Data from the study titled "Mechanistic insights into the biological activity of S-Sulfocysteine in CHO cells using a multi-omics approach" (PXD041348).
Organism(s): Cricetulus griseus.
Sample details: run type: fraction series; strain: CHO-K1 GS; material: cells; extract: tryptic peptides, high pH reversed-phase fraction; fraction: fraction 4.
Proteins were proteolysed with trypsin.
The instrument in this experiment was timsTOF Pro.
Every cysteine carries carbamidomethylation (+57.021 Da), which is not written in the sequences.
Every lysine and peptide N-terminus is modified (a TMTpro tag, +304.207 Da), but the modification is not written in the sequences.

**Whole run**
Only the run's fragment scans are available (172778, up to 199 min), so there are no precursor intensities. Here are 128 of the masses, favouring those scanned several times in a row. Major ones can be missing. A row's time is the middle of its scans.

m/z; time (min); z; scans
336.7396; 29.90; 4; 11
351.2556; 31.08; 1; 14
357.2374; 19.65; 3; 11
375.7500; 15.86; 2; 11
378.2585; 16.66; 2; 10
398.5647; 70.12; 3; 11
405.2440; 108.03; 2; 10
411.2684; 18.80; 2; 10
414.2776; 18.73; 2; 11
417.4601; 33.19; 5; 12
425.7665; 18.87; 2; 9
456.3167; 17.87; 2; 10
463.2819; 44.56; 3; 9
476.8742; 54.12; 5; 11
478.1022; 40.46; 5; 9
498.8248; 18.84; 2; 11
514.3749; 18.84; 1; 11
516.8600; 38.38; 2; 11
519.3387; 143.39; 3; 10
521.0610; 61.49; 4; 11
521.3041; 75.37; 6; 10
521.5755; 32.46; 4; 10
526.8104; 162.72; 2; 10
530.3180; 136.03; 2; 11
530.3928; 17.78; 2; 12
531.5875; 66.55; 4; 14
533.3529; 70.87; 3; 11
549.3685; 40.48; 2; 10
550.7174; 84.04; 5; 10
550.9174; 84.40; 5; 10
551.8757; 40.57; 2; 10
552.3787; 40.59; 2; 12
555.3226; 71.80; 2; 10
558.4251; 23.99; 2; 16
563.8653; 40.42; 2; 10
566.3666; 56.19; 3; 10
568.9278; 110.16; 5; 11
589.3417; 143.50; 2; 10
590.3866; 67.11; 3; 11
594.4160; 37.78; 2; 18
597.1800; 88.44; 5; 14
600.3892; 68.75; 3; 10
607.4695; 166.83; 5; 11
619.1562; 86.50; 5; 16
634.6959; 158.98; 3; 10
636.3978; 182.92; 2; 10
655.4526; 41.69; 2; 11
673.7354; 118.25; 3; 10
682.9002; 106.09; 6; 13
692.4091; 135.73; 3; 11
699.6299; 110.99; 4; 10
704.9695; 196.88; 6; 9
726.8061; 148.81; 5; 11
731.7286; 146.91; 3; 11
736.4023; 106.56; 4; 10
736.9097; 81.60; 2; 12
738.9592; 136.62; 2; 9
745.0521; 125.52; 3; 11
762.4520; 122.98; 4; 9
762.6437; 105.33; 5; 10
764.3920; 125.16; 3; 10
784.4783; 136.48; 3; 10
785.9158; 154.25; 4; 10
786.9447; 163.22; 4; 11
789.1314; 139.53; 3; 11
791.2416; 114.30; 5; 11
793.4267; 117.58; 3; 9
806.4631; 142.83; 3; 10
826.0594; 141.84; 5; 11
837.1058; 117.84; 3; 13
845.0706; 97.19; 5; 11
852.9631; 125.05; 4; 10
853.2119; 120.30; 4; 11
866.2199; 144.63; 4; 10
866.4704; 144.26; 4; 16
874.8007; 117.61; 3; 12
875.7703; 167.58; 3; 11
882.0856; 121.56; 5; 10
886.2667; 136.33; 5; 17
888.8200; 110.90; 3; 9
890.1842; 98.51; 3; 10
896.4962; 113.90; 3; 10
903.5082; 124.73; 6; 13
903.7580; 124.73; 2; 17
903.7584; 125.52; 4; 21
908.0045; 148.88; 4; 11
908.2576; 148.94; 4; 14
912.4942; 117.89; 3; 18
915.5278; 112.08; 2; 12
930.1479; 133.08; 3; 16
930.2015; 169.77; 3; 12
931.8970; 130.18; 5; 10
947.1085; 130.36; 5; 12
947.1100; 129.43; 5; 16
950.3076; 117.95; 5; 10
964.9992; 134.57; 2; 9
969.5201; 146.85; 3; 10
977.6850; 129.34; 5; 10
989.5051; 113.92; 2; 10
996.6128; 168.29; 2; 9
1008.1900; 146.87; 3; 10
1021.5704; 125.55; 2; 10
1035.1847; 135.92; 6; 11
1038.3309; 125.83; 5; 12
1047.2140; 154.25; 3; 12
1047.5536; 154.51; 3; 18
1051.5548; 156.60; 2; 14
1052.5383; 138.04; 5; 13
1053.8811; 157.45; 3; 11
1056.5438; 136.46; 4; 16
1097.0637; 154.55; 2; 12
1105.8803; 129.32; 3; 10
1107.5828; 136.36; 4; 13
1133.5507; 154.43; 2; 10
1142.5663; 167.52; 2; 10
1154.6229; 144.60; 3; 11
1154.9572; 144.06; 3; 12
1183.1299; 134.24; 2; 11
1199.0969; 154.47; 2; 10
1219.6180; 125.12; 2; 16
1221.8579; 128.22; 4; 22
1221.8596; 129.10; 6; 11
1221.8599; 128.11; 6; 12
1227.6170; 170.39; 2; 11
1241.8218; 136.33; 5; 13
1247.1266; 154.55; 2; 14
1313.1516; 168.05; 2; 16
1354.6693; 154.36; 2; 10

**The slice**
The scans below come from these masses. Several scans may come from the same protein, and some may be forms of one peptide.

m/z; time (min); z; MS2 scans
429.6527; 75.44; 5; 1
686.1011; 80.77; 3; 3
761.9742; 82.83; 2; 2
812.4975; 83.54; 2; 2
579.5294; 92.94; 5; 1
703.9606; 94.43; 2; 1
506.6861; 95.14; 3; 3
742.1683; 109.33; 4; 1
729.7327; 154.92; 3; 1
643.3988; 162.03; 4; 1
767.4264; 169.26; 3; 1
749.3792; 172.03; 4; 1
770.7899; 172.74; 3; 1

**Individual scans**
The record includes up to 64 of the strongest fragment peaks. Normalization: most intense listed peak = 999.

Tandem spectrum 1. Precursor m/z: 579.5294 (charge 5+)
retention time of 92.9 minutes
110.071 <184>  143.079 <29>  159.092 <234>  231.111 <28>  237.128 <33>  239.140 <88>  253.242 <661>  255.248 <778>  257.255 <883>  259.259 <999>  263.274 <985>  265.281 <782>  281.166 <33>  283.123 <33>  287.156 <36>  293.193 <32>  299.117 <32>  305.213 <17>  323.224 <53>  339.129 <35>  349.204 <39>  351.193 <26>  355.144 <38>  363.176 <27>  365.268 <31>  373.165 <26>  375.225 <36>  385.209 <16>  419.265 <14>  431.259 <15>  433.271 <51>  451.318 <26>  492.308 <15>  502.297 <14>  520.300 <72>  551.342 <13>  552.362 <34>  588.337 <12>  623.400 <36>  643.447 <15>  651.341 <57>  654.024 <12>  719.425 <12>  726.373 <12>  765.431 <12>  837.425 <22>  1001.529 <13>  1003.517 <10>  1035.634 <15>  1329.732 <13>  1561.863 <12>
Sequence: no peptide assigned

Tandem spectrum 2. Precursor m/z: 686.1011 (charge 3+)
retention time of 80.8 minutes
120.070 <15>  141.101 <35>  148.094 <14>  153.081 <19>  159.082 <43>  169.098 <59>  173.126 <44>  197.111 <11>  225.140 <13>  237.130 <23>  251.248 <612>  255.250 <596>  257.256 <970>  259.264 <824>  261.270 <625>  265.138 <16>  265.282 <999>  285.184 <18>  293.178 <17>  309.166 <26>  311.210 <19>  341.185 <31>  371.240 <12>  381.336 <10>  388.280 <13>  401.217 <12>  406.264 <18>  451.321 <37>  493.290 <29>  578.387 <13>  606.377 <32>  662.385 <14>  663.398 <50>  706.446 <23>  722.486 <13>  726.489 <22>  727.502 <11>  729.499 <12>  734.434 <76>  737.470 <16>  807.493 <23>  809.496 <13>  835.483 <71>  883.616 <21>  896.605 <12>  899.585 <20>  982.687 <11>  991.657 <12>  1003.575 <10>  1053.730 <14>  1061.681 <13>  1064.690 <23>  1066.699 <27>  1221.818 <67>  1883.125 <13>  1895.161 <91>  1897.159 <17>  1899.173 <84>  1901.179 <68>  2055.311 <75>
Sequence: TSLGATPAAVKK
Reliability: 0.90
Also possible: none close
What each peak is: {"406.264": "b1", "451.321": "y1", "493.290": "b2", "578.387": "a3", "606.377": "b3", "663.398": "b4", "734.434": "b5", "807.493": "a6", "835.483": "b6", "883.616": "y2", "982.687": "y3", "1003.575": "b8", "1053.730": "y4", "1221.818": "y6"}

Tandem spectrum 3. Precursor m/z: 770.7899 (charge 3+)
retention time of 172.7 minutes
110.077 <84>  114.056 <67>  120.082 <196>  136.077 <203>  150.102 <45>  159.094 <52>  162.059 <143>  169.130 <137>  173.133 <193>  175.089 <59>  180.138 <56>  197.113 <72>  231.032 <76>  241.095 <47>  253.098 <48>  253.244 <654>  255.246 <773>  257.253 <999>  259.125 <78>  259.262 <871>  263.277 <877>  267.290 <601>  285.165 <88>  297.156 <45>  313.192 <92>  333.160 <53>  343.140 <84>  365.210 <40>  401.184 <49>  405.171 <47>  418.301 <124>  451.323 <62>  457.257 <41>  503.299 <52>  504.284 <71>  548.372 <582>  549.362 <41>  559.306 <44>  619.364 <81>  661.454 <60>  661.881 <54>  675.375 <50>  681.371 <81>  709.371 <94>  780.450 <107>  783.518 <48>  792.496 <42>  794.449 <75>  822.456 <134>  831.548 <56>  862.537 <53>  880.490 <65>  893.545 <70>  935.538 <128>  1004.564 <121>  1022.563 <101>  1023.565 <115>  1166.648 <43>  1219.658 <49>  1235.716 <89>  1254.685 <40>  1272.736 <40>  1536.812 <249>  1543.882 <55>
Sequence: LMCLLSITENGLIPK
Reliability: 0.99
Also possible: none close
What each peak is: {"418.301": "b1", "451.323": "y1", "548.372": "y2", "661.454": "y3", "681.371": "a3", "709.371": "b3", "792.496": "y12-H2O^2+", "822.456": "b4", "831.548": "y5", "935.538": "b5", "1004.564": "b6-H2O", "1022.563": "b6", "1023.565": "b6 13C", "1536.812": "b11"}

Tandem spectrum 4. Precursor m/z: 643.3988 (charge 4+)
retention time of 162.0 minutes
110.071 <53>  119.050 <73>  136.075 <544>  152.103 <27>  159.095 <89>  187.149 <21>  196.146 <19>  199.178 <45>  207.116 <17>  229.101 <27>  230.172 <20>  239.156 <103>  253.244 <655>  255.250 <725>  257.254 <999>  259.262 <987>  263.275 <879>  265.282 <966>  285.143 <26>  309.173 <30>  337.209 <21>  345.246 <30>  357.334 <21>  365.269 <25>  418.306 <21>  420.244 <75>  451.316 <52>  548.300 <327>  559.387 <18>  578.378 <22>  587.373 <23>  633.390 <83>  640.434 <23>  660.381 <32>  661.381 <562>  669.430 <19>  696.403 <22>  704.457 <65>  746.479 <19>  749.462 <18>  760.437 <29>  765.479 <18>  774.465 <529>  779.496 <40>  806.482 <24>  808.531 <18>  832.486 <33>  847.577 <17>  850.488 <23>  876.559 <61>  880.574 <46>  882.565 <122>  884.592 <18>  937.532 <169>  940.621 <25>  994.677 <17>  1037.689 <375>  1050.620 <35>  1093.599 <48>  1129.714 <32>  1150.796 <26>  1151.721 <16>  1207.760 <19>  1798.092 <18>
Sequence: DQLIYLLEQLPGKK
Reliability: 0.99
Also possible: none close
What each peak is: {"136.075": "imm Y", "420.244": "b1", "451.316": "y1", "548.300": "b2", "633.390": "a3", "661.381": "b3", "704.457": "y7^2+", "774.465": "b4", "808.531": "y9-H2O^2+", "937.532": "b5", "1037.689": "y4", "1050.620": "b6", "1150.796": "y5"}

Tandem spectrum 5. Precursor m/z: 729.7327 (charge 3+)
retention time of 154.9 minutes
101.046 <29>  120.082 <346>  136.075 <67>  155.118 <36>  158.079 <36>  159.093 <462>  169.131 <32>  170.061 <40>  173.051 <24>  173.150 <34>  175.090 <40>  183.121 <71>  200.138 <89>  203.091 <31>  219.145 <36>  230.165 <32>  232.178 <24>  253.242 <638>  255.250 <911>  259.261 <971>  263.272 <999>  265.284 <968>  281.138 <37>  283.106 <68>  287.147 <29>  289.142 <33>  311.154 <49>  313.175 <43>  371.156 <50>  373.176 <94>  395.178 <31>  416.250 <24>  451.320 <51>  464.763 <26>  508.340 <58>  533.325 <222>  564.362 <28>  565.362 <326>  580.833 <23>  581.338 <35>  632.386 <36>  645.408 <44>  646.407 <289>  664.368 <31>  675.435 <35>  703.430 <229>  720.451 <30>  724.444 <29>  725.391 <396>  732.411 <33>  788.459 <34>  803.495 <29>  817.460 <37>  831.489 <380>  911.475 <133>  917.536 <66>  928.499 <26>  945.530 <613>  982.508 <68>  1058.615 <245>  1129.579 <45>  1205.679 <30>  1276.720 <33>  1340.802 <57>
Sequence: LDLGQNIFAWCGGK
Reliability: 0.99
Also possible: none close
What each peak is: {"120.082": "imm F", "159.093": "imm W", "451.320": "y1", "508.340": "y2", "533.325": "b2", "565.362": "y3", "646.407": "b3", "675.435": "a4", "703.430": "b4", "725.391": "y4", "803.495": "a5", "831.489": "b5", "911.475": "y5", "917.536": "a6", "928.499": "b6-NH3", "945.530": "b6", "982.508": "y6", "1058.615": "b7", "1129.579": "y7", "1205.679": "b8", "1276.720": "b9"}

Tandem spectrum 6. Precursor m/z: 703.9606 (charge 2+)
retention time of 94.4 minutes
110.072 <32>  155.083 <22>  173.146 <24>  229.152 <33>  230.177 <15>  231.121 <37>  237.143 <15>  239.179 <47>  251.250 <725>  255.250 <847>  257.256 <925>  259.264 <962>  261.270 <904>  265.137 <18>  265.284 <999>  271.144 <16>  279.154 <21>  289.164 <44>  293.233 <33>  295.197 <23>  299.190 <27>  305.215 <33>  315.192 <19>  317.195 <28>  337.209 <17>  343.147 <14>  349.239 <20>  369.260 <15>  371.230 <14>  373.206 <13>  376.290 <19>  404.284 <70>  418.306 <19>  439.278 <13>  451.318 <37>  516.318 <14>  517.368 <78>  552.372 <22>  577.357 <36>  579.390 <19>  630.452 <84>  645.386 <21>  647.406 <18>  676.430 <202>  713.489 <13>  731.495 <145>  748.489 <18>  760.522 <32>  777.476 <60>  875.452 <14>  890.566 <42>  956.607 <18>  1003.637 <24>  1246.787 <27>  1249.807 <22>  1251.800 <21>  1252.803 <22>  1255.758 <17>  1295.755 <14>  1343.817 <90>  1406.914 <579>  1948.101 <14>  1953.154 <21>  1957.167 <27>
Sequence: VILTPQK
Reliability: 0.90
Also possible: none close
What each peak is: {"305.215": "tag ion", "376.290": "a1", "404.284": "b1", "451.318": "y1", "517.368": "b2", "579.390": "y2", "630.452": "b3", "676.430": "y3", "713.489": "b4-H2O", "731.495": "b4", "777.476": "y4", "890.566": "y5", "956.607": "b6", "1003.637": "y6", "1406.914": "precursor"}

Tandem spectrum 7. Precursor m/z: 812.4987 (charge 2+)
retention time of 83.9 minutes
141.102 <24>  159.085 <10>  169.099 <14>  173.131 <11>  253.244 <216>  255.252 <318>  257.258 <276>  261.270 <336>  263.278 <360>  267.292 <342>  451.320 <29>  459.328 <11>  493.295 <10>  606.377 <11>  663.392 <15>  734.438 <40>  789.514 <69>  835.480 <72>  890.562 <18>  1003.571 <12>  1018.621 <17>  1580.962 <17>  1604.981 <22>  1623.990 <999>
Compared with scan 2, the neutral mass is about 432.30 Da lighter. The peaks in common include that scan's b2, b3, b4, b5, b6, b8 and y1. Shifted by that mass: that scan's y6 to 789.514 (y5 here).
Sequence: TSLGATPAAVK
Reliability: 0.90
Also possible: none close
What each peak is: {"451.320": "y1", "493.295": "b2", "606.377": "b3", "663.392": "b4", "734.438": "b5", "789.514": "y5", "835.480": "b6", "890.562": "y6", "1003.571": "b8", "1018.621": "y8", "1623.990": "precursor"}

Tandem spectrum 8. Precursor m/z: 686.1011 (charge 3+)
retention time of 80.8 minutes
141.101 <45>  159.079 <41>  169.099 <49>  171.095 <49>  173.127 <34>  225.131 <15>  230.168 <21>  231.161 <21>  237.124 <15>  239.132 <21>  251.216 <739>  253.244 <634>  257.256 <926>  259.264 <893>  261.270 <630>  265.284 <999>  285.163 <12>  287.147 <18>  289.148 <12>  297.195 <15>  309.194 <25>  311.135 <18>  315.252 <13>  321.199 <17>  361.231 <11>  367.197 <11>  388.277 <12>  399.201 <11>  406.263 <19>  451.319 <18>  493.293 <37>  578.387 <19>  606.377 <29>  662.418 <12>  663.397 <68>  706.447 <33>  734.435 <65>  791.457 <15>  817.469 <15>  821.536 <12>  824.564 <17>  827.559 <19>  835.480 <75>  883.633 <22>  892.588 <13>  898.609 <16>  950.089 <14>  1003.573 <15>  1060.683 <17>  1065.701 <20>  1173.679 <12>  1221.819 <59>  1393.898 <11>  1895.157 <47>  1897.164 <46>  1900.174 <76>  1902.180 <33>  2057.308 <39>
Same precursor as scan 2 and at about the same time. The peaks in common include scan 2's b2, b3, b4, b5, b6, b8, y1 and y6.
Sequence: TSLGATPAAVKK
Reliability: 0.90
Also possible: none close
What each peak is: {"406.263": "b1", "451.319": "y1", "493.293": "b2", "578.387": "a3", "606.377": "b3", "663.397": "b4", "734.435": "b5", "817.469": "b6-H2O", "835.480": "b6", "1003.573": "b8", "1173.679": "b10", "1221.819": "y6", "1393.898": "y8"}

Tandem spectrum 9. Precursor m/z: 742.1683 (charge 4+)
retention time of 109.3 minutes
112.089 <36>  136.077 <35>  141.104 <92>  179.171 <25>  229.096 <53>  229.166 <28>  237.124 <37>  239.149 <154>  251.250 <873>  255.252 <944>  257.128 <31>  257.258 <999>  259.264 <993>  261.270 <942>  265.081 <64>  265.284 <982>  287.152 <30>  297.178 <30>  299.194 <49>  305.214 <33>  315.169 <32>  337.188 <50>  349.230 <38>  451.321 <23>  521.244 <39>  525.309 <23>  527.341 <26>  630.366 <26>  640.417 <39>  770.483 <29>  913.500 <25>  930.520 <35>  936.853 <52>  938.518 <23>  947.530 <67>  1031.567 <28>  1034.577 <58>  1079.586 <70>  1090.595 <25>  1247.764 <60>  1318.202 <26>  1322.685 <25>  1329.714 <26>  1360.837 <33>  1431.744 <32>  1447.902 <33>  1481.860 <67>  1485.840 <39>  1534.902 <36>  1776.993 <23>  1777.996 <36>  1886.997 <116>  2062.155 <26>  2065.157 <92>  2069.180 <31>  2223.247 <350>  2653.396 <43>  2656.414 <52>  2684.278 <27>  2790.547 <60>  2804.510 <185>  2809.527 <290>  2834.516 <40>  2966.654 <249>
Sequence: VENKPALSSNEQLCFLVRPR
Reliability: 0.90
Also possible: none close
What each peak is: {"305.214": "tag ion", "527.341": "y4", "640.417": "y5", "947.530": "y7", "1247.764": "b6", "1360.837": "b7", "1431.744": "y11", "1447.902": "b8", "1534.902": "b9", "1777.996": "b11", "1886.997": "y16"}

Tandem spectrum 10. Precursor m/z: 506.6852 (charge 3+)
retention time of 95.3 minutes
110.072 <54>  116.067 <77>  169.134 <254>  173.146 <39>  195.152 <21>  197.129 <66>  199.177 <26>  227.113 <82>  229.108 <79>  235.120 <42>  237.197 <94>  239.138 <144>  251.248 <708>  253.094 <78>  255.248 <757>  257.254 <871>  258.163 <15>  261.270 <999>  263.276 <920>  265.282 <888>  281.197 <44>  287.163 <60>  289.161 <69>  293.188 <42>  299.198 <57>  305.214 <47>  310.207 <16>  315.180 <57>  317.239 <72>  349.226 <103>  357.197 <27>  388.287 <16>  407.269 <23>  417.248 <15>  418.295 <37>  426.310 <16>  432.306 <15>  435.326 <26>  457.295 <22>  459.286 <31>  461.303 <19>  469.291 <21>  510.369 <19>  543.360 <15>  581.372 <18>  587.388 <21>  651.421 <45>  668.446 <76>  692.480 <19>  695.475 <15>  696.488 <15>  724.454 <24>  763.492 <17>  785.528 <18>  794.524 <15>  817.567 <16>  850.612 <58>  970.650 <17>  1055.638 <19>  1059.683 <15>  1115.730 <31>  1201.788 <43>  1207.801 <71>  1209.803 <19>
Sequence: LKPVLIAR
Reliability: 0.75
Also possible: none close
What each peak is: {"305.214": "tag ion", "418.295": "b1", "651.421": "y6-NH3", "668.446": "y6", "850.612": "b2"}

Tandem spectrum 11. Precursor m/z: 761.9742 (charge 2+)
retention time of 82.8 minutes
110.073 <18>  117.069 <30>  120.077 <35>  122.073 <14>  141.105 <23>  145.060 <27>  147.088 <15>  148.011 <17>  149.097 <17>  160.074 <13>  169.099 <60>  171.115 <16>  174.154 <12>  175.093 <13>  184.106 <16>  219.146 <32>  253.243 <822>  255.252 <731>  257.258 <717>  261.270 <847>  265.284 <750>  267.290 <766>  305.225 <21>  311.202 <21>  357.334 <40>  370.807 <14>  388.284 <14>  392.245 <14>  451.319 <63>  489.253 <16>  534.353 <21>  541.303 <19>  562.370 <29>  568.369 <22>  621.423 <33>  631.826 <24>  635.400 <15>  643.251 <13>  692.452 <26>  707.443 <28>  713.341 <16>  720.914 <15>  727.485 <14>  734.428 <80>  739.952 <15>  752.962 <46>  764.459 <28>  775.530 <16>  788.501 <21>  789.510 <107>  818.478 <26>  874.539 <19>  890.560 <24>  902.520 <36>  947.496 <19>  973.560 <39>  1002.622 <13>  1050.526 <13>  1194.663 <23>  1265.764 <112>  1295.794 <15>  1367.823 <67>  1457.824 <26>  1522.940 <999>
Against scan 7, this peptide measures about 101.05 Da lighter. Shared peaks include that scan's y1, y5 and y6. Moved by the same mass: that scan's b2 to 392.245 (b1 here), b6 to 734.428 (b5 here), b8 to 902.520 (b7 here).
Sequence: SLGATPAAVK
Reliability: 0.85
Also possible: none close
What each peak is: {"392.245": "b1", "451.319": "y1", "534.353": "a3", "621.423": "y3", "692.452": "y4", "734.428": "b5", "752.962": "precursor-H2O^2+", "789.510": "y5", "890.560": "y6", "902.520": "b7", "973.560": "b8", "1522.940": "precursor"}

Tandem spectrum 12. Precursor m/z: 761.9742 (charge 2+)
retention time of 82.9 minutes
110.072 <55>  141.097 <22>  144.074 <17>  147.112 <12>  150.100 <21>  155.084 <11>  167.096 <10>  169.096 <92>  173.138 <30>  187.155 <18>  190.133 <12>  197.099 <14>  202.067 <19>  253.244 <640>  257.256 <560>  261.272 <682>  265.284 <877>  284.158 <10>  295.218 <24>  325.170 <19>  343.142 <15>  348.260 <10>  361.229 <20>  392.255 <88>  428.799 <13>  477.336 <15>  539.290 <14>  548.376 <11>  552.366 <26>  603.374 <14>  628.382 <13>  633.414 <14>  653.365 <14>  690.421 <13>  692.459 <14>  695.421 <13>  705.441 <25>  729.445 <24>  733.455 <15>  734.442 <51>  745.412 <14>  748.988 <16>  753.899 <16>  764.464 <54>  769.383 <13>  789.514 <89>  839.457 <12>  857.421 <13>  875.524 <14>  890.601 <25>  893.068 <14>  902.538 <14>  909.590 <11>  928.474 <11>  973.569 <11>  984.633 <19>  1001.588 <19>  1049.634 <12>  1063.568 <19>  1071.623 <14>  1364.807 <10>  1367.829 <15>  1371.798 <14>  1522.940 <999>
Sequence: SLGATPAAVK
Reliability: 0.45
Also possible: none close
What each peak is: {"392.255": "b1", "477.336": "a2", "692.459": "y4", "734.442": "b5", "789.514": "y5", "902.538": "b7", "973.569": "b8", "1001.588": "y8-NH3"}

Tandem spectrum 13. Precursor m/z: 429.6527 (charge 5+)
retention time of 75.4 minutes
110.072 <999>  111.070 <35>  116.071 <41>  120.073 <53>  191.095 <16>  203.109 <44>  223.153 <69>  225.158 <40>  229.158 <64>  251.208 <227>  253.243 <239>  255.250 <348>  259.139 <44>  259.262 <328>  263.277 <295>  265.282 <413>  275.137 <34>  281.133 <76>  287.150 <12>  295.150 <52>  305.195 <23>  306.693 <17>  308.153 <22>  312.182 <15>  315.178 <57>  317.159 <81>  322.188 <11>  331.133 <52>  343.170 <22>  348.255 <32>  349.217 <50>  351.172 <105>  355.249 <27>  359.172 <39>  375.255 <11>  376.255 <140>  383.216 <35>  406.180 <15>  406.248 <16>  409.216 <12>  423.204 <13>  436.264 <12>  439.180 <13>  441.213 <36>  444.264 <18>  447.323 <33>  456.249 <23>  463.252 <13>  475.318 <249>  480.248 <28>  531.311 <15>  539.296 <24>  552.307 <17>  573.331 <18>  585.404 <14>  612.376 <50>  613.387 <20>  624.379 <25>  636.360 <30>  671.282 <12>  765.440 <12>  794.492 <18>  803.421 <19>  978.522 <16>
Sequence: AVHLNTLLGERPVQHR
Reliability: 0.75
Also possible: none close
What each peak is: {"110.072": "imm H", "295.150": "y2-NH3", "306.693": "b3^2+", "312.182": "y2", "343.170": "internal GER", "348.255": "a1", "376.255": "b1", "423.204": "y3-NH3", "447.323": "a2", "475.318": "b2", "539.296": "y4", "612.376": "b3", "636.360": "y5", "978.522": "y8"}

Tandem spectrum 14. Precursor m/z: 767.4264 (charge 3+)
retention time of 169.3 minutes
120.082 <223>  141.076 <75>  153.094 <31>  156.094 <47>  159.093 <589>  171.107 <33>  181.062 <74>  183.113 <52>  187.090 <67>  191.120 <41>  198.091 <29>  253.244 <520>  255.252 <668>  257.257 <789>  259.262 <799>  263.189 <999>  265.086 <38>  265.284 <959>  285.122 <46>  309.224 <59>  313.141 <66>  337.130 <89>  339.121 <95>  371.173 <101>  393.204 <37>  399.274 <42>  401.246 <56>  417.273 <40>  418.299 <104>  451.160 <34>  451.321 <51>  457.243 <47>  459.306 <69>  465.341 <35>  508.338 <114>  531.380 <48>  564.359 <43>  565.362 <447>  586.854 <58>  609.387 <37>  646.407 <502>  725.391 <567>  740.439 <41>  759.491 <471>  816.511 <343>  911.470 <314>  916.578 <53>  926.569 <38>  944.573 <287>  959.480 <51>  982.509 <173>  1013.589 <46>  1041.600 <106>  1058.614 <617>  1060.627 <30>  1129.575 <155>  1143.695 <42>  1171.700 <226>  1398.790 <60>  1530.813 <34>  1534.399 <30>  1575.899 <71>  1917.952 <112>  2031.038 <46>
Against scan 5, the neutral mass is about 113.08 Da heavier. Shared peaks include that scan's y1, y2, y3, y4, y5, y6 and y7. Moved by the same mass: that scan's b2 to 646.407 (b3 here), b3 to 759.491 (b4 here), b4 to 816.511 (b5 here), b5 to 944.573 (b6 here), b6 to 1058.614 (b7 here).
Sequence: ILDLGQNIFAWCGGK
Reliability: 0.99
Also possible: none close
What each peak is: {"120.082": "imm F", "159.093": "imm W", "418.299": "b1", "451.321": "y1", "508.338": "y2", "531.380": "b2", "565.362": "y3", "646.407": "b3", "725.391": "y4", "759.491": "b4", "816.511": "b5", "911.470": "y5", "916.578": "a6", "926.569": "b6-H2O", "944.573": "b6", "982.509": "y6", "1041.600": "b7-NH3", "1058.614": "b7", "1129.575": "y7", "1143.695": "a8", "1171.700": "b8", "1575.899": "b11"}

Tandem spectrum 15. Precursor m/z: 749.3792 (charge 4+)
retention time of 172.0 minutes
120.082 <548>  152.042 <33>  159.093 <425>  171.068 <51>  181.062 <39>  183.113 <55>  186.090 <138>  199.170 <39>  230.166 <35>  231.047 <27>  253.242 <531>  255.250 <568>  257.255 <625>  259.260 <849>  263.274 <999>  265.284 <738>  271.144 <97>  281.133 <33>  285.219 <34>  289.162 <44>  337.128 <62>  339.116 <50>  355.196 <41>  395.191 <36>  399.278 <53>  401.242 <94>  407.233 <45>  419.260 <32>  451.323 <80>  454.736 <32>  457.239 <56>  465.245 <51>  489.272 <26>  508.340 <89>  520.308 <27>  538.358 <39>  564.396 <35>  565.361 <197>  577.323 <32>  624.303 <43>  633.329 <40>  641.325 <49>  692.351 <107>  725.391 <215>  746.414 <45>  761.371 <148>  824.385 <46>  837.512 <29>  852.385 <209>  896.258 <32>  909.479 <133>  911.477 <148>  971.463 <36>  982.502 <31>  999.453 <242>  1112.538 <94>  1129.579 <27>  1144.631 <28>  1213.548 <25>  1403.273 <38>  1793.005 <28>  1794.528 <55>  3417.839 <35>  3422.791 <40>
Against scan 14, this peptide measures about 694.23 Da heavier. Shared peaks include scan 14's y1, y2, y3, y4, y5, y6 and y7. Moved by the same mass: scan 14's b1 to 1112.538 (b7 here).
Sequence: NTGDCFILDLGQNIFAWCGGK
Reliability: 0.99
Also possible: none close
What each peak is: {"120.082": "imm F", "159.093": "imm W", "419.260": "b1", "451.323": "y1", "489.272": "internal FILD", "508.340": "y2", "520.308": "b2", "565.361": "y3", "577.323": "b3", "692.351": "b4", "725.391": "y4", "824.385": "a5", "852.385": "b5", "911.477": "y5", "971.463": "a6", "982.502": "y6", "999.453": "b6", "1112.538": "b7", "1129.579": "y7"}

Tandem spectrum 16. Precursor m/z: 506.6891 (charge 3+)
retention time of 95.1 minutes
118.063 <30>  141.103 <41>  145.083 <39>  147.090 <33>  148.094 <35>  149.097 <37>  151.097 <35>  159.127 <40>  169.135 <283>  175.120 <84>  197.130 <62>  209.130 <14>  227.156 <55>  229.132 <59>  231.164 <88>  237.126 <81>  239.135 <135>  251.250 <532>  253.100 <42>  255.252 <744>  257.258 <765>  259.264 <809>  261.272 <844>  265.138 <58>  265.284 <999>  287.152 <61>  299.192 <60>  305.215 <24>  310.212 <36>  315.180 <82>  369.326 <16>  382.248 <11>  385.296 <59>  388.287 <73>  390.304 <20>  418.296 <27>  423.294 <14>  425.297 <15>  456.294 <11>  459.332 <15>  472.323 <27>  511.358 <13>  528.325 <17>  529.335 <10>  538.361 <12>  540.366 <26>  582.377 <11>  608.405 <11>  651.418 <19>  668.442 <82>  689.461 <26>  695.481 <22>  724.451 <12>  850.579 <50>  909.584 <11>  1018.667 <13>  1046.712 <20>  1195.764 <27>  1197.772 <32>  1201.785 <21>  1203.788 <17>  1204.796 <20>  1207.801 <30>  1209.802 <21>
Sequence: LKPVLIAR
Reliability: 0.90
Also possible: none close
What each peak is: {"175.120": "y1", "229.132": "y2-NH3", "305.215": "tag ion", "390.304": "a1", "418.296": "b1", "472.323": "y4", "651.418": "y6-NH3", "668.442": "y6", "1046.712": "b4"}

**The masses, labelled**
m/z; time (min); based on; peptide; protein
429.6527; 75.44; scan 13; AVHLNTLLGERPVQHR (uncertain); Capg, if the peptide is right
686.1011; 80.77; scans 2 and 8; TSLGATPAAVKK; Capg
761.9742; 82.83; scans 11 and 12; SLGATPAAVK; Capg
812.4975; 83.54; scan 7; TSLGATPAAVK; Capg
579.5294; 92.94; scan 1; unknown; -
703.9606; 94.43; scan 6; VILTPQK; Vps33b
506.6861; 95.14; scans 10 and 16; LKPVLIAR; Capg
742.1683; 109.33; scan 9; VENKPALSSNEQLCFLVRPR; Vps33b
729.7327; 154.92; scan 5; LDLGQNIFAWCGGK; Capg
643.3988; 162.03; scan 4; DQLIYLLEQLPGKK; Vps33b
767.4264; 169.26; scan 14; ILDLGQNIFAWCGGK; Capg
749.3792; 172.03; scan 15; NTGDCFILDLGQNIFAWCGGK; Capg
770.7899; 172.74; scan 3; LMCLLSITENGLIPK; Vps33b

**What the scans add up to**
- Scans 2, 5, 7, 8, 11, 14, 15 and 16: 7 peptides of Macrophage-capping protein (Capg, A0A8C2LBR7). These scans cover residues 29-36, 128-139 and 162-182 of its 349 residues. Scans 10, 12 and 13 may belong here too.
- Scans 3, 4, 6 and 9: 4 peptides of Vacuolar protein sorting-associated protein 33B (Vps33b, A0A9J7JHU1). These scans cover residues 24-37, 69-88, 113-119 and 399-413 of its 629 residues.